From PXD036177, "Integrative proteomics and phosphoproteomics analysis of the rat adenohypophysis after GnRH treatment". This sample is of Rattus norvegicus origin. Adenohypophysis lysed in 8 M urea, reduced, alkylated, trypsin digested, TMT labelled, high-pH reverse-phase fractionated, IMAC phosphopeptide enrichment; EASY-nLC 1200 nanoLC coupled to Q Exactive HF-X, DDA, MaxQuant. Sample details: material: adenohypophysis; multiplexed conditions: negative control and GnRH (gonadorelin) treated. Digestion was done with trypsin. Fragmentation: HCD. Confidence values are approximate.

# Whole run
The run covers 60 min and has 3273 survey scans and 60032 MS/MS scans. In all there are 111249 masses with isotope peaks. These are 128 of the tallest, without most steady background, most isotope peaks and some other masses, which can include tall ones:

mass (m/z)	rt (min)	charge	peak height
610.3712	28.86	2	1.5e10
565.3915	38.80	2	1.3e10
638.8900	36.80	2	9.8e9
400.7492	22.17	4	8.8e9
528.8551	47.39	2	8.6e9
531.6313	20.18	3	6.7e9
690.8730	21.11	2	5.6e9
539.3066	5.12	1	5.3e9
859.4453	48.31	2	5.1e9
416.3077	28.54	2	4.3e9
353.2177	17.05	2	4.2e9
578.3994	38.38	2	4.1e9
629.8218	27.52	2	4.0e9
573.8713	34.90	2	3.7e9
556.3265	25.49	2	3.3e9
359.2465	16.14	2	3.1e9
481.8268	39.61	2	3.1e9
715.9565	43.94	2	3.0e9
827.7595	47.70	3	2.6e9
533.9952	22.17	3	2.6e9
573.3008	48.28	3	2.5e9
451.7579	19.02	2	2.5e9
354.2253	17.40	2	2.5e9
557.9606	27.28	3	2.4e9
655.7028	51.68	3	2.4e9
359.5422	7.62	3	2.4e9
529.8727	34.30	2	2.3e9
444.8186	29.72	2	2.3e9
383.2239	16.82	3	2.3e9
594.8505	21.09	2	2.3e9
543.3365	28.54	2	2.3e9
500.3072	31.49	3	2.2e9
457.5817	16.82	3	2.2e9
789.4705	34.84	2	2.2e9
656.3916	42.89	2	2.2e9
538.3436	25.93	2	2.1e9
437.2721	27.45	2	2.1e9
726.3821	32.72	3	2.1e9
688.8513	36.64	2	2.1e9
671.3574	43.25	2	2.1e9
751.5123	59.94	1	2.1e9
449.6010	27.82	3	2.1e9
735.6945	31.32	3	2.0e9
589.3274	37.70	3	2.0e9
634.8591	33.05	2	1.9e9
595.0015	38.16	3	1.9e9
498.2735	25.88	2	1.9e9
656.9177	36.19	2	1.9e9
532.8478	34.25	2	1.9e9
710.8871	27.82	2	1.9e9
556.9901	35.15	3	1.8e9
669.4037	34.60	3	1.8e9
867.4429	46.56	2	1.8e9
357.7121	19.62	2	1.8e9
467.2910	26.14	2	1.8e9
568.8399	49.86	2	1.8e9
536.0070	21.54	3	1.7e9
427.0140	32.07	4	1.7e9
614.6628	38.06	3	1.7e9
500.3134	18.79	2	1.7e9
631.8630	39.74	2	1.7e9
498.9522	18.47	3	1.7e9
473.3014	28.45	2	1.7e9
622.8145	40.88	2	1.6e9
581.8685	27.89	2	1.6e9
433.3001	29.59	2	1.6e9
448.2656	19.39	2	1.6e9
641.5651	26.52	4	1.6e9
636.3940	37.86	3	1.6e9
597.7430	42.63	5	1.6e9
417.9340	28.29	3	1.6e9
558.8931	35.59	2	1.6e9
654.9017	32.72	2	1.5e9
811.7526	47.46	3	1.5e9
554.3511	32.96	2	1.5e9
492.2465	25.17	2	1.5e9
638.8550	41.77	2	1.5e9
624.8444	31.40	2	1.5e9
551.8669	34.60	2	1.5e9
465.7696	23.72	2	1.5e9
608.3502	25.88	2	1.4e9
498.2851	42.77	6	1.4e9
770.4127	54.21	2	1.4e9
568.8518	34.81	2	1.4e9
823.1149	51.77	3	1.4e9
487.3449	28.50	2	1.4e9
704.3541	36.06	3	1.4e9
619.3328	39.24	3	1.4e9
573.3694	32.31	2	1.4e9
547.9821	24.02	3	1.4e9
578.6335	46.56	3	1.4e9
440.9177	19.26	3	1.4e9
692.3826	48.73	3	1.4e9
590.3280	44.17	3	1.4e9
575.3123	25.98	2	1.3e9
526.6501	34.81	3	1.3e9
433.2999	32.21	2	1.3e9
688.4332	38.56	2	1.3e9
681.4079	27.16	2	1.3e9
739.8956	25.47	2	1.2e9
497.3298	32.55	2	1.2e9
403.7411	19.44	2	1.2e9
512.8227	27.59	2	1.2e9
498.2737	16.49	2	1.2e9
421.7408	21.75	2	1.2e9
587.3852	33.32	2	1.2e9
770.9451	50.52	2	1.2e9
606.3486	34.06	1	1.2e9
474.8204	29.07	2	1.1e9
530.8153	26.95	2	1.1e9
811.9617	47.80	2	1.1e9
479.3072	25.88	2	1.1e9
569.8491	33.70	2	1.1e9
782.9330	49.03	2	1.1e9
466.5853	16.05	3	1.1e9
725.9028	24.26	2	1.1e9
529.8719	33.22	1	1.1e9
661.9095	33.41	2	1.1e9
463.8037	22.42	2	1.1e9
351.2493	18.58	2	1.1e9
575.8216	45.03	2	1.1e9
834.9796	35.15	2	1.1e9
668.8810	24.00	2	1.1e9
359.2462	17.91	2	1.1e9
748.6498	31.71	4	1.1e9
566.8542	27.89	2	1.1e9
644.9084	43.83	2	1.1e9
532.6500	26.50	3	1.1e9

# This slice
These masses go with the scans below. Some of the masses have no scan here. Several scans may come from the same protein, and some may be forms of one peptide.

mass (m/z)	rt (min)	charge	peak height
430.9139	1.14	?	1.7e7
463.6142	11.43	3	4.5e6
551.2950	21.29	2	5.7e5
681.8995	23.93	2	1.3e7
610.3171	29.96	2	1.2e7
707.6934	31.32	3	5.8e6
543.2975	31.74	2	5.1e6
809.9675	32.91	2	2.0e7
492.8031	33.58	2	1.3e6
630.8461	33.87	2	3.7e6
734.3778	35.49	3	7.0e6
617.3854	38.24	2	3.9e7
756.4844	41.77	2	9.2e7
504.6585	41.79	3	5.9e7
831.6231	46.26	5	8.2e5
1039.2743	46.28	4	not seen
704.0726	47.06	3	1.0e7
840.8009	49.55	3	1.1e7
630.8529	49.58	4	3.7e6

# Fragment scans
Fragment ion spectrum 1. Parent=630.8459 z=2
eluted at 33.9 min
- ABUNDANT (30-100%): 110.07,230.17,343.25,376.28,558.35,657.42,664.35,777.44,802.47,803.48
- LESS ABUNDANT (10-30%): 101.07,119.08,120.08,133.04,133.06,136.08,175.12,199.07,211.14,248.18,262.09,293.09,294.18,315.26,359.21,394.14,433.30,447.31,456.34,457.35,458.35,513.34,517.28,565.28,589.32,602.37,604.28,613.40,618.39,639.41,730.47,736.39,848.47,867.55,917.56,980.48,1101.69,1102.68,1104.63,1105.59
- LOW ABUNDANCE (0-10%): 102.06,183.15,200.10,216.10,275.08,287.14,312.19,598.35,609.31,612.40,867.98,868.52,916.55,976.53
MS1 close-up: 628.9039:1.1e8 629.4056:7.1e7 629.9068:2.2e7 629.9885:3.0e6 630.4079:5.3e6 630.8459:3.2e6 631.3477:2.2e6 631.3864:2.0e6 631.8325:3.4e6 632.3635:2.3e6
Explained peaks:
133.06 y1 +N
293.09 y2 +C[Carbamidomethyl]
394.14 y3 +T
604.28 y5 +PL
558.35 b3 +[TMT6plex]-VQT
657.42 b4 +V
867.55 b6 +PL
275.08 y2-H2O
639.41 b4-H2O
101.07 immonium Q
133.04 immonium C(cam)
230.17 cleaved tag
Call: [TMT6plex]-VQTVPLTC[Carbamidomethyl]N (98%)
Protein: Alpha-1-inhibitor 3 (A1i3, P14046) (or a close relative)

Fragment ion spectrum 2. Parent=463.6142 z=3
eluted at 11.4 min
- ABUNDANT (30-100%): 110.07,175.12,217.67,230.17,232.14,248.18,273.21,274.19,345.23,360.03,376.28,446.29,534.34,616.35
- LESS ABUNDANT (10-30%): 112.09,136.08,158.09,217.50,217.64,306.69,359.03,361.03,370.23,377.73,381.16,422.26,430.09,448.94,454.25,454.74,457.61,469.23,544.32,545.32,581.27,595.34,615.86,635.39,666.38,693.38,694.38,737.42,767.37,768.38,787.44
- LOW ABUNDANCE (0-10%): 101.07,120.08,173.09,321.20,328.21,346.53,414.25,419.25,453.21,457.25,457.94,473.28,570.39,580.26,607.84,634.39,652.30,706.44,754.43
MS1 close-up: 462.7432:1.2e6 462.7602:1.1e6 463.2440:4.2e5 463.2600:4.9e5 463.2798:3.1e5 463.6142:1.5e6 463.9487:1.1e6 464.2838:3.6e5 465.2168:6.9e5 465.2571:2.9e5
Explained peaks:
376.28 y1 +K[TMT6plex]
534.34 y3 +AS
635.39 y4 +T
706.44 y5 +A
306.69 b3^2+ +[TMT6plex]-RPE
754.43 b5 +AA
377.73 b5^2+
446.29 y2-NH3
595.34 b3-NH3
666.38 b4-NH3
737.42 b5-NH3
419.25 b6-H2O^2+
457.61 prec-H2O^3+
457.94 prec-NH3^3+
112.09 immonium R-NH3
230.17 cleaved tag
Call: [TMT6plex]-RPEAATASK[TMT6plex] (98%)
Protein: Taxilin alpha (Txlna, B2GV14)

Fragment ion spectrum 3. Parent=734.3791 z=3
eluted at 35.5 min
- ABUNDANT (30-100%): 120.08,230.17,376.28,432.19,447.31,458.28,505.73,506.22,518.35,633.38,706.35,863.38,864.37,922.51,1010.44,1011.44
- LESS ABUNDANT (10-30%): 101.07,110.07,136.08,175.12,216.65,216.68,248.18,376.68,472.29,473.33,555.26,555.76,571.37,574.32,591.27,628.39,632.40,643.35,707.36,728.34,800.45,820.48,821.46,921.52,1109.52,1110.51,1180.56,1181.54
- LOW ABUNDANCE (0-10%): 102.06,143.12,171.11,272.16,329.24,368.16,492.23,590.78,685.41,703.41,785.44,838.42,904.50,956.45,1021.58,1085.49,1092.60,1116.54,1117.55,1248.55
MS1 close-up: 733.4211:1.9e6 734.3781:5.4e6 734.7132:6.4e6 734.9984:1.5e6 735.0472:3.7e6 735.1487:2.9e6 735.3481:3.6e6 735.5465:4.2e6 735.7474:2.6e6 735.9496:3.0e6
Explained peaks:
376.28 y1 +K[TMT6plex]
447.31 y2 +A
518.35 y3 +A
632.40 y4 +N
820.48 y6 +ST
921.52 y7 +T
492.23 b2 +[TMT6plex]-M[Oxidation]D
864.37 b5 +ENE
1011.44 b6 +F
1110.51 b7 +V
1181.54 b8 +A
904.50 y7-NH3
1117.55 b8-CH4SO
272.16 int AVT
102.06 immonium E
120.08 immonium F
230.17 cleaved tag
Call: [TMT6plex]-M[Oxidation]DENEFVAVTSTNAAK[TMT6plex] (99%)
Protein: Dihydropyrimidinase-related protein 4 (Dpysl4, Q62951)

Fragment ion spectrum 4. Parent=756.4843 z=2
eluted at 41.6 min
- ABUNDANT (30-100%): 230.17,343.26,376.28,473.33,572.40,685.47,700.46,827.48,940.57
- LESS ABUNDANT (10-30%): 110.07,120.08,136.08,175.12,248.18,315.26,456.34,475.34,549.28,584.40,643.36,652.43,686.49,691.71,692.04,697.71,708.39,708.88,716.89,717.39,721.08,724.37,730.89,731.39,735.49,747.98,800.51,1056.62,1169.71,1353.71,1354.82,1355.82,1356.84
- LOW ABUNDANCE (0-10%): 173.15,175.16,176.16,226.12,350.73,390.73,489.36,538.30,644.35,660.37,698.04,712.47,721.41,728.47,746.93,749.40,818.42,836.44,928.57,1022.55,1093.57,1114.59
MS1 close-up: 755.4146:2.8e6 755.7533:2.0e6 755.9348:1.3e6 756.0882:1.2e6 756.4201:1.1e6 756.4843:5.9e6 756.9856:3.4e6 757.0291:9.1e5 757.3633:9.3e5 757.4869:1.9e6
Explained peaks:
376.28 y1 +K[TMT6plex]
475.34 y2 +V
572.40 y3 +P
800.51 y5 +DI
928.57 y6 +Q
1056.62 y7 +Q
1169.71 y8 +I
343.26 b1 +[TMT6plex]-I
456.34 b2 +I
584.40 b3 +Q
827.48 b5 +QD
940.57 b6 +I
315.26 a1
230.17 cleaved tag
Call: [TMT6plex]-IIQQDIPVK[TMT6plex] (99%)
Protein: Alpha-1-inhibitor 3 (A1i3, P14046) (or a close relative)

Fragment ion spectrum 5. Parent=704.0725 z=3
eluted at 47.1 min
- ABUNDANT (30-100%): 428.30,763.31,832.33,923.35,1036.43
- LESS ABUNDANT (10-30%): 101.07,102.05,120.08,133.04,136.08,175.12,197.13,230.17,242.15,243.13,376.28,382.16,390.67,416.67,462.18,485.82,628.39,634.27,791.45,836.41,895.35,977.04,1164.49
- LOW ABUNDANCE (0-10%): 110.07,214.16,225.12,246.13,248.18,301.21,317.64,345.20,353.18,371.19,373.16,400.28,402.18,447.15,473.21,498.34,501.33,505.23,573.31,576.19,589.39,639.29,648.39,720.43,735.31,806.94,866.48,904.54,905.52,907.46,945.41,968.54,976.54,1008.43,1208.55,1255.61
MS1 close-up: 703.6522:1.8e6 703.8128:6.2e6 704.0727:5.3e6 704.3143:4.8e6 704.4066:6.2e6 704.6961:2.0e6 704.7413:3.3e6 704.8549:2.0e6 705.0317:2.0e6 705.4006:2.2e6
Explained peaks:
175.12 y1 +R
498.34 y4 +PLL
428.30 y5^2+ +K[TMT6plex]
485.82 y6^2+ +D
301.21 b1 +[TMT6plex]-A
400.28 b2 +V
501.33 b3 +T
648.39 b4 +F
1255.61 b9
806.94 b10^2+ +K[TMT6plex]
102.05 immonium E
120.08 immonium F
230.17 cleaved tag
Call: [TMT6plex]-AVTFFTEDDK[TMT6plex]PLLR (99%)
Protein: Probable ATP-dependent RNA helicase DDX52 (Ddx52, Q99PT0)

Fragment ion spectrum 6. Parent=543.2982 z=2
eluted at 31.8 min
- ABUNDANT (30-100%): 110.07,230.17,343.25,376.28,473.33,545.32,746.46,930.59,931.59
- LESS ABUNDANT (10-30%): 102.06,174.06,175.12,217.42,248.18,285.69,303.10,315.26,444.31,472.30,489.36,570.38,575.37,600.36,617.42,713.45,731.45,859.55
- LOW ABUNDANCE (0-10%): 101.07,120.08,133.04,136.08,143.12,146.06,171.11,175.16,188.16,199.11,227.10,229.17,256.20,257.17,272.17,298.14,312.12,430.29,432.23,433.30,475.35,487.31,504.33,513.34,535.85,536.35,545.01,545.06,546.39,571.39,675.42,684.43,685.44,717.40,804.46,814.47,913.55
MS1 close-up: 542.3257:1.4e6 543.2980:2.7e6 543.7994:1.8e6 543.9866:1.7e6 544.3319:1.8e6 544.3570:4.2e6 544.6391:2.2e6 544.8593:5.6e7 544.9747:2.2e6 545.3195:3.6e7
Explained peaks:
376.28 y1 +K[TMT6plex]
473.33 y2 +P
570.38 y3 +P
684.43 y4 +N
174.06 b1 +[Acetyl]-M
303.10 b2 +E
146.06 a1
102.06 immonium E
230.17 cleaved tag
Call: [Acetyl]-MEVNPPK[TMT6plex] (99%)
Protein: Trafficking protein particle complex subunit 13 (Trappc13, Q5M887)

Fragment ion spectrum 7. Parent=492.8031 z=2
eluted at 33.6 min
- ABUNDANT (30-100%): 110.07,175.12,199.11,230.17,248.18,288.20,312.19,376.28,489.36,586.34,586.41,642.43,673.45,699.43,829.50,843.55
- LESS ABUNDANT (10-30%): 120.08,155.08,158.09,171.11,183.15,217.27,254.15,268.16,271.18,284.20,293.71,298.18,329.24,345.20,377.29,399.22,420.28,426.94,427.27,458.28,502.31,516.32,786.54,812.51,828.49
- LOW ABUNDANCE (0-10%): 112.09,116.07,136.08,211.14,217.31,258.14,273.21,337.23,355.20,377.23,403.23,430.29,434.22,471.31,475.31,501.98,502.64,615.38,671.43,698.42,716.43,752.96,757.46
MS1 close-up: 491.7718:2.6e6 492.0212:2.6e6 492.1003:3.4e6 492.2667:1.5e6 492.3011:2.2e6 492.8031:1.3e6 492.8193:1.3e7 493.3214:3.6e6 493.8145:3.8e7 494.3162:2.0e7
Explained peaks: none made
Call: unidentified

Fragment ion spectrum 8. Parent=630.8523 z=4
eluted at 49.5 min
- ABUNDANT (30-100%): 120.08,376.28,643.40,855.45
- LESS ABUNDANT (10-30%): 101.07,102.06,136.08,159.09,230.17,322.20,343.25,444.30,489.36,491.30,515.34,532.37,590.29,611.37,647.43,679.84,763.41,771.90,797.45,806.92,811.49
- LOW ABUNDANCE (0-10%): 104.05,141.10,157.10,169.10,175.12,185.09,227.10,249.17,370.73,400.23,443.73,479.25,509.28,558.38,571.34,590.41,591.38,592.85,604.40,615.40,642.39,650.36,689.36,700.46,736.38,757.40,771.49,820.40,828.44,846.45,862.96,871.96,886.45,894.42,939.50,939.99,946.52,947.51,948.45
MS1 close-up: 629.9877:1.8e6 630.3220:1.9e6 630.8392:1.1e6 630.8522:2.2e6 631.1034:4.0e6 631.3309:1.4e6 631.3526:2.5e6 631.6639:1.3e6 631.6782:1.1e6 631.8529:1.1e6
Explained peaks:
376.28 y1 +K[TMT6plex]
489.36 y2 +I
590.41 y3 +T
647.43 y4 +G
650.36 y10^2+
763.41 y12^2+ +PE
806.92 y13^2+ +S
855.45 y14^2+ +P
939.50 y16^2+ +PA
343.25 b1 +[TMT6plex]-L
444.30 b2 +T
515.34 b3 +A
643.40 b4 +Q
811.49 b6 +PA
846.45 y14-H2O^2+
615.40 a4
141.10 int PA-CO
157.10 int PS-CO
169.10 int PA
185.09 int PS
227.10 int PE
101.07 immonium Q
102.06 immonium E
104.05 immonium M
230.17 cleaved tag
Call: [TMT6plex]-LTAQPAPSPEDLALSMGTIK[TMT6plex] with a sodium ion in place of a proton (+21.982 Da) (unlocalised) (90%)
Protein: Alpha-1-inhibitor 3 (A1i3, P14046) (or a close relative)

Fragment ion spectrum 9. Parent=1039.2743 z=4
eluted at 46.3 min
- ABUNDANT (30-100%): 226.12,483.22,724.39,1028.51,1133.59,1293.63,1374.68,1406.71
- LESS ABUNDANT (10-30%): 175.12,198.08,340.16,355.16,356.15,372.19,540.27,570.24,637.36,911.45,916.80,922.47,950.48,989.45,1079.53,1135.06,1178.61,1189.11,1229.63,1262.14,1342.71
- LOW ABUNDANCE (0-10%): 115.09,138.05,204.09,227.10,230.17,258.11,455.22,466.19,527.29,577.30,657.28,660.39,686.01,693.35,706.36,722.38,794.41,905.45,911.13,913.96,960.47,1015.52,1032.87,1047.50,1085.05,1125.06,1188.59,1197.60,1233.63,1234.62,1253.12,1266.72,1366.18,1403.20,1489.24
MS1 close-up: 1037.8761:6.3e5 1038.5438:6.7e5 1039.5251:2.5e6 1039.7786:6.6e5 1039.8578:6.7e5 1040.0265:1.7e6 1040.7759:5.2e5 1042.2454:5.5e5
Explained peaks:
175.12 y1 +R
577.30 y5
989.45 y9
722.38 y11^2+ +PK[TMT6plex]
794.41 y13^2+ +GS
922.47 y15^2+ +QQ
1028.51 y17^2+ +PD
686.01 y17^3+
1085.05 y18^2+ +L
1133.59 y19^2+ +P
1197.60 y20^2+ +Q
1262.14 y21^2+ +E
1374.68 y23^2+ +PQ
916.80 y23^3+
637.36 b3 +[TMT6plex]-M[Oxidation]LF
724.39 b4 +S
950.48 b6 +PE
1079.53 b7 +E
1178.61 b8 +V
1293.63 b9 +D
1406.71 b10 +L
913.96 y15-NH3^2+
1125.06 y19-NH3^2+
1188.59 y20-H2O^2+
1189.11 y20-NH3^2+
1253.12 y21-H2O^2+
1366.18 y23-NH3^2+
660.39 b4-CH4SO
1229.63 b9-CH4SO
1342.71 b10-CH4SO
226.12 int PQ
227.10 int PE
258.11 int QE
355.16 int PQE
356.15 int PEE
483.22 int PQEQ
570.24 int PEEVD
230.17 cleaved tag
Call: [TMT6plex]-M[Oxidation]LFSPEEVDLPQEQPLPDQQGSPK[TMT6plex]PGEESLSDR (99%)
Protein: Prolyl 3-hydroxylase 1 (P3h1, Q9R1J8)

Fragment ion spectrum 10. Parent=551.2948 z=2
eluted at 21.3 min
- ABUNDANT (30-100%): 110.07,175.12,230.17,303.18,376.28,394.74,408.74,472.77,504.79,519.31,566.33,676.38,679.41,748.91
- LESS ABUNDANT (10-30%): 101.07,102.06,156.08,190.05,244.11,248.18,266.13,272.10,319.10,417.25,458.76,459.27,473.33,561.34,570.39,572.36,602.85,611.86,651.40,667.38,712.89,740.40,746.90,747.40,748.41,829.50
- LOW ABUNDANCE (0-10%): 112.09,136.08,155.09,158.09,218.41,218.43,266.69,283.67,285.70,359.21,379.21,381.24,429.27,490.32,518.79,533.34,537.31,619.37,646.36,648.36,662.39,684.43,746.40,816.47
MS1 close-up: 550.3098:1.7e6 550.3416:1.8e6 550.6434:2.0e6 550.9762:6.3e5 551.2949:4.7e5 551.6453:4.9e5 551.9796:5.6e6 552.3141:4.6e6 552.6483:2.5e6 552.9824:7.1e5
Against scan 6, this peptide measures about 15.99 Da heavier. Shared peaks include scan 6's y1, y2, y3 and y4. Shifted by that mass: scan 6's b1 to 190.05, b2 to 319.10.
Explained peaks:
376.28 y1 +K[TMT6plex]
473.33 y2 +P
570.39 y3 +P
684.43 y4 +N
190.05 b1 +[Acetyl]-M[Oxidation]
319.10 b2 +E
102.06 immonium E
230.17 cleaved tag
Call: [Acetyl]-M[Oxidation]EVNPPK[TMT6plex] (90%)
Protein: Trafficking protein particle complex subunit 13 (Trappc13, Q5M887)

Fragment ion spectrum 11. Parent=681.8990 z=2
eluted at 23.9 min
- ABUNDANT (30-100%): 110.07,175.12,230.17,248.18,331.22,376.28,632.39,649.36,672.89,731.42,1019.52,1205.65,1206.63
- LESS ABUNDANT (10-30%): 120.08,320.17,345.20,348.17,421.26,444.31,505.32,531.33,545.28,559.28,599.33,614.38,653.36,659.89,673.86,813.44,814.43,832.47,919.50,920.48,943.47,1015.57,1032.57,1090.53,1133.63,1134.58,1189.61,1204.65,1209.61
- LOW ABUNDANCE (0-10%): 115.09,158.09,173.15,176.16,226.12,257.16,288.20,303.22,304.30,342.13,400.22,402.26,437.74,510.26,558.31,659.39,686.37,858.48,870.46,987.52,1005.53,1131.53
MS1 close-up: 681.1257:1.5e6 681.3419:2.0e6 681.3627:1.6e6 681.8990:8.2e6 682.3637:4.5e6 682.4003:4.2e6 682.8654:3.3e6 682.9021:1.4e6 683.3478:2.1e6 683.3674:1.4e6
Explained peaks:
376.28 y1 +K[TMT6plex]
505.32 y2 +E
731.42 y4 +PE
832.47 y5 +T
919.50 y6 +S
1032.57 y7 +L
331.22 b1 +[TMT6plex]-T
444.31 b2 +L
531.33 b3 +S
632.39 b4 +T
858.48 b6 +PE
987.52 b7 +E
614.38 b4-H2O
303.22 a1
672.89 prec-H2O^2+
230.17 cleaved tag
Call: [TMT6plex]-TLSTPEEK[TMT6plex] (99%)
Protein: Taxilin alpha (Txlna, B2GV14)

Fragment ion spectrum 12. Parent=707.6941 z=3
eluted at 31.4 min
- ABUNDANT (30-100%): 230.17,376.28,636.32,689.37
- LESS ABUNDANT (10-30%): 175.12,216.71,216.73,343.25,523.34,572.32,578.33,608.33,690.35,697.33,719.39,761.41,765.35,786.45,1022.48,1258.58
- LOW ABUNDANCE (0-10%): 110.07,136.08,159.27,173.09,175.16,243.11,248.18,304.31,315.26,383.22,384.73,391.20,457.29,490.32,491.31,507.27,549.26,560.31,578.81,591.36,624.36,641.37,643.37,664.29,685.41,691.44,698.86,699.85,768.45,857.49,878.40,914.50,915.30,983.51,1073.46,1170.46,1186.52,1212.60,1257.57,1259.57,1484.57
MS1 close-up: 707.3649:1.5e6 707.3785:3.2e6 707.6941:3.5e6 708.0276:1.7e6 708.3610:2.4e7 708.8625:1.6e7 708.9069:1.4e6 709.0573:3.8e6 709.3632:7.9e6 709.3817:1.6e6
Explained peaks:
175.12 y1 +R
391.20 y3 +SE
549.26 y5 +TG
664.29 y6 +D
765.35 y7 +T
1022.48 y10 +GSL
457.29 b2 +[TMT6plex]-VQ
572.32 b3 +D
685.41 b4 +L
786.45 b5 +T
857.49 b6 +A
914.50 b7 +G
768.45 b5-H2O
230.17 cleaved tag
Call: [TMT6plex]-VQDLTAGGQGSLTDTGSER (99%)
Protein: Taxilin alpha (Txlna, B2GV14)

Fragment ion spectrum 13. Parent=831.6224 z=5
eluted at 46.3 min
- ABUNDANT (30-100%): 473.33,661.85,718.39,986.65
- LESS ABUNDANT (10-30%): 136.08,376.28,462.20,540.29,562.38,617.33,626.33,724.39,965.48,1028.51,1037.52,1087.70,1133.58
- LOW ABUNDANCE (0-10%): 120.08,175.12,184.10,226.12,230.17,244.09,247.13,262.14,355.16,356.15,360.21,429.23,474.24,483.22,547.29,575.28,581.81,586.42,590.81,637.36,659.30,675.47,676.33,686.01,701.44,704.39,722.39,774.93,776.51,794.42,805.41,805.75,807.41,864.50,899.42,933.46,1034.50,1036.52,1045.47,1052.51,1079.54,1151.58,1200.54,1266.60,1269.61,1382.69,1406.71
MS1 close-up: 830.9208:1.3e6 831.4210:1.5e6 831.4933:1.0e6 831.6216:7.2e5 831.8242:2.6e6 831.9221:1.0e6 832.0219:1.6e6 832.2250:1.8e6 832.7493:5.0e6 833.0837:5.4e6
The same neutral mass as scan 9, at another charge and at about the same time. The peaks in common include scan 9's b7, b10, y1, y11^2+, y13^2+, y17^2+, y17^3+ and y19^2+.
Explained peaks:
175.12 y1 +R
722.39 y11^2+
794.42 y13^2+ +GS
1028.51 y17^2+
686.01 y17^3+
1133.58 y19^2+ +PL
637.36 b3 +[TMT6plex]-M[Oxidation]LF
724.39 b4 +S
1079.54 b7 +PEE
1406.71 b10 +VDL
120.08 immonium F
230.17 cleaved tag
Call: [TMT6plex]-M[Oxidation]LFSPEEVDLPQEQPLPDQQGSPK[TMT6plex]PGEESLSDR (90%)
Protein: Prolyl 3-hydroxylase 1 (P3h1, Q9R1J8)

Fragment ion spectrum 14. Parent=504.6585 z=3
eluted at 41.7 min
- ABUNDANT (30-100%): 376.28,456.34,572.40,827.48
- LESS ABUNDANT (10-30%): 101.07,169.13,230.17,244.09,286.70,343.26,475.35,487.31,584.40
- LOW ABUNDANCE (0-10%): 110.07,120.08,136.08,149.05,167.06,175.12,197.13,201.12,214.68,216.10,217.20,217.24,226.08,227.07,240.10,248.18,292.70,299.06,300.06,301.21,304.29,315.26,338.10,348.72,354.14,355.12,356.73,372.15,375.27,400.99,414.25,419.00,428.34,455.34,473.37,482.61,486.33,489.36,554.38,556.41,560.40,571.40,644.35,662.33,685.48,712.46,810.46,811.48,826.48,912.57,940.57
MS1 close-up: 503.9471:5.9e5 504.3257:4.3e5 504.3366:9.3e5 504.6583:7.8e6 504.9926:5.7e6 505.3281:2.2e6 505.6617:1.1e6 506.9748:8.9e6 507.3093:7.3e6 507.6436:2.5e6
The same neutral mass as scan 4, at another charge and at about the same time. Shared peaks include that scan's b1, b2, b3, b5, b6, y1, y2 and y3.
Explained peaks:
376.28 y1 +K[TMT6plex]
475.35 y2 +V
572.40 y3 +P
286.70 y3^2+
685.48 y4 +I
343.26 b1 +[TMT6plex]-I
456.34 b2 +I
584.40 b3 +Q
712.46 b4 +Q
827.48 b5 +D
940.57 b6 +I
554.38 y3-H2O
810.46 b5-NH3
315.26 a1
428.34 a2
556.41 a3
169.13 int PV-CO
197.13 int PV
216.10 int QD-CO
244.09 int QD
372.15 int QQD
101.07 immonium Q
230.17 cleaved tag
Call: [TMT6plex]-IIQQDIPVK[TMT6plex] (99%)
Protein: Alpha-1-inhibitor 3 (A1i3, P14046) (or a close relative)

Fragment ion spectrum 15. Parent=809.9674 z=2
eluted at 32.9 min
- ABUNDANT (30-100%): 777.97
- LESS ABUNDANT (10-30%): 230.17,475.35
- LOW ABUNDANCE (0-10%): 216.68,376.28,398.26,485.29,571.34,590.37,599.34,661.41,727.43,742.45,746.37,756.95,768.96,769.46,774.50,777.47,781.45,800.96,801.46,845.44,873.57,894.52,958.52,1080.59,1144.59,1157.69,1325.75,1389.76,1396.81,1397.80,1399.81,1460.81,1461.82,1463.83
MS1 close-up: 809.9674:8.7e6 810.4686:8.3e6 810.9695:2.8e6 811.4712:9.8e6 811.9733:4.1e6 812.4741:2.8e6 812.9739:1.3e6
Explained peaks:
376.28 y1 +K[TMT6plex]
475.35 y2 +V
590.37 y3 +D
661.41 y4 +A
774.50 y5 +I
873.57 y6 +V
398.26 b2 +[TMT6plex]-PA
485.29 b3 +S
599.34 b4 +N
746.37 b5 +M[Oxidation]
845.44 b6 +V
958.52 b7 +I
1144.59 b9 +AD
781.45 b6-CH4SO
894.52 b7-CH4SO
1080.59 b9-CH4SO
571.34 a4
777.97 prec-CH4SO^2+
800.96 prec-H2O^2+
801.46 prec-NH3^2+
230.17 cleaved tag
Call: [TMT6plex]-PASNM[Oxidation]VIADVK[TMT6plex] (99%)
Protein: Alpha-1-inhibitor 3 (A1i3, P14046) (or a close relative)

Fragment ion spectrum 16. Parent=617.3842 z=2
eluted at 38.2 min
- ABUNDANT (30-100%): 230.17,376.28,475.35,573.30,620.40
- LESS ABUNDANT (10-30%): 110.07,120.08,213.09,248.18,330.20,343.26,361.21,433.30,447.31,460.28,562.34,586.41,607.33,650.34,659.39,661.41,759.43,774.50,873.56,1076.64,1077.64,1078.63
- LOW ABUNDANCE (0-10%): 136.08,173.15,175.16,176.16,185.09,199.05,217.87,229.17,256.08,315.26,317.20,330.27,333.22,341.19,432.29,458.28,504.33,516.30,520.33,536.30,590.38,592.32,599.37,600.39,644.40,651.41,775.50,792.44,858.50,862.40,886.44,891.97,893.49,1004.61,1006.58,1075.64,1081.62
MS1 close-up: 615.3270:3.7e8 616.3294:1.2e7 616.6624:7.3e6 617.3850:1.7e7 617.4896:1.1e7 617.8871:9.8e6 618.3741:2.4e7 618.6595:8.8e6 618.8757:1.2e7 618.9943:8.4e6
Relative to scan 15, the neutral mass is about 385.17 Da lighter. The peaks in common include scan 15's y1, y2, y3, y4, y5 and y6. Shifted by that mass: that scan's b6 to 460.28 (b2 here), b9 to 759.43 (b5 here).
Explained peaks:
376.28 y1 +K[TMT6plex]
475.35 y2 +V
590.38 y3 +D
661.41 y4 +A
774.50 y5 +I
873.56 y6 +V
361.21 b1 +[TMT6plex]-M
460.28 b2 +V
644.40 b4 +IA
759.43 b5 +D
858.50 b6 +V
333.22 a1
432.29 a2
230.17 cleaved tag
Call: [TMT6plex]-MVIADVK[TMT6plex] (99%)
Protein: Alpha-1-inhibitor 3 (A1i3, P14046) (or a close relative)

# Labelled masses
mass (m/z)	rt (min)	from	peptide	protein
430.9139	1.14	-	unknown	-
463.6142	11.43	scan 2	[TMT6plex]-RPEAATASK[TMT6plex]	Txlna
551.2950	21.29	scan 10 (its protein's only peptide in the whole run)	[Acetyl]-M[Oxidation]EVNPPK[TMT6plex]	Trappc13 (rests on one peptide)
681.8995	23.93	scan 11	[TMT6plex]-TLSTPEEK[TMT6plex]	Txlna
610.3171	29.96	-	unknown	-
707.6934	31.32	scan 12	[TMT6plex]-VQDLTAGGQGSLTDTGSER	Txlna
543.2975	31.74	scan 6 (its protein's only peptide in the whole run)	[Acetyl]-MEVNPPK[TMT6plex]	Trappc13 (rests on one peptide)
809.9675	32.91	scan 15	[TMT6plex]-PASNM[Oxidation]VIADVK[TMT6plex]	A1i3 (or a close relative)
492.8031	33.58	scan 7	unknown	-
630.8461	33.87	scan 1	[TMT6plex]-VQTVPLTC[Carbamidomethyl]N	A1i3 (or a close relative)
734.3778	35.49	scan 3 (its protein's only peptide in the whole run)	[TMT6plex]-M[Oxidation]DENEFVAVTSTNAAK[TMT6plex]	Dpysl4 (rests on one peptide)
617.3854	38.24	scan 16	[TMT6plex]-MVIADVK[TMT6plex]	A1i3 (or a close relative)
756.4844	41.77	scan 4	[TMT6plex]-IIQQDIPVK[TMT6plex]	A1i3 (or a close relative)
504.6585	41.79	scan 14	[TMT6plex]-IIQQDIPVK[TMT6plex]	A1i3 (or a close relative)
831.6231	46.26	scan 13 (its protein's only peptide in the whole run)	[TMT6plex]-M[Oxidation]LFSPEEVDLPQEQPLPDQQGSPK[TMT6plex]PGEESLSDR	P3h1 (rests on one peptide)
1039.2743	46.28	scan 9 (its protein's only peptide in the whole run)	[TMT6plex]-M[Oxidation]LFSPEEVDLPQEQPLPDQQGSPK[TMT6plex]PGEESLSDR	P3h1 (rests on one peptide)
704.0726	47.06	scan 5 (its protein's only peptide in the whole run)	[TMT6plex]-AVTFFTEDDK[TMT6plex]PLLR	Ddx52 (rests on one peptide)
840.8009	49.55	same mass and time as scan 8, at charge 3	[TMT6plex]-LTAQPAPSPEDLALSMGTIK[TMT6plex] plus a sodium ion in place of a proton (+21.982 Da), site not determined	A1i3 (or a close relative)
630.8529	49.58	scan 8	[TMT6plex]-LTAQPAPSPEDLALSMGTIK[TMT6plex] and a sodium ion in place of a proton (+21.982 Da), position not fixed by the fragments	A1i3 (or a close relative)

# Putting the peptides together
- Scans 1, 4, 8, 14, 15 and 16: 5 peptides of Alpha-1-inhibitor 3 (A1i3, P14046). These scans cover residues 1220-1239, 1348-1356, 1377-1387 and 1435-1443 of its 1477 residues. Each could also come from a close relative.
- Scans 2, 11 and 12: 3 peptides of Taxilin alpha (Txlna, B2GV14). These scans cover residues 181-188 and 485-512 of its 557 residues.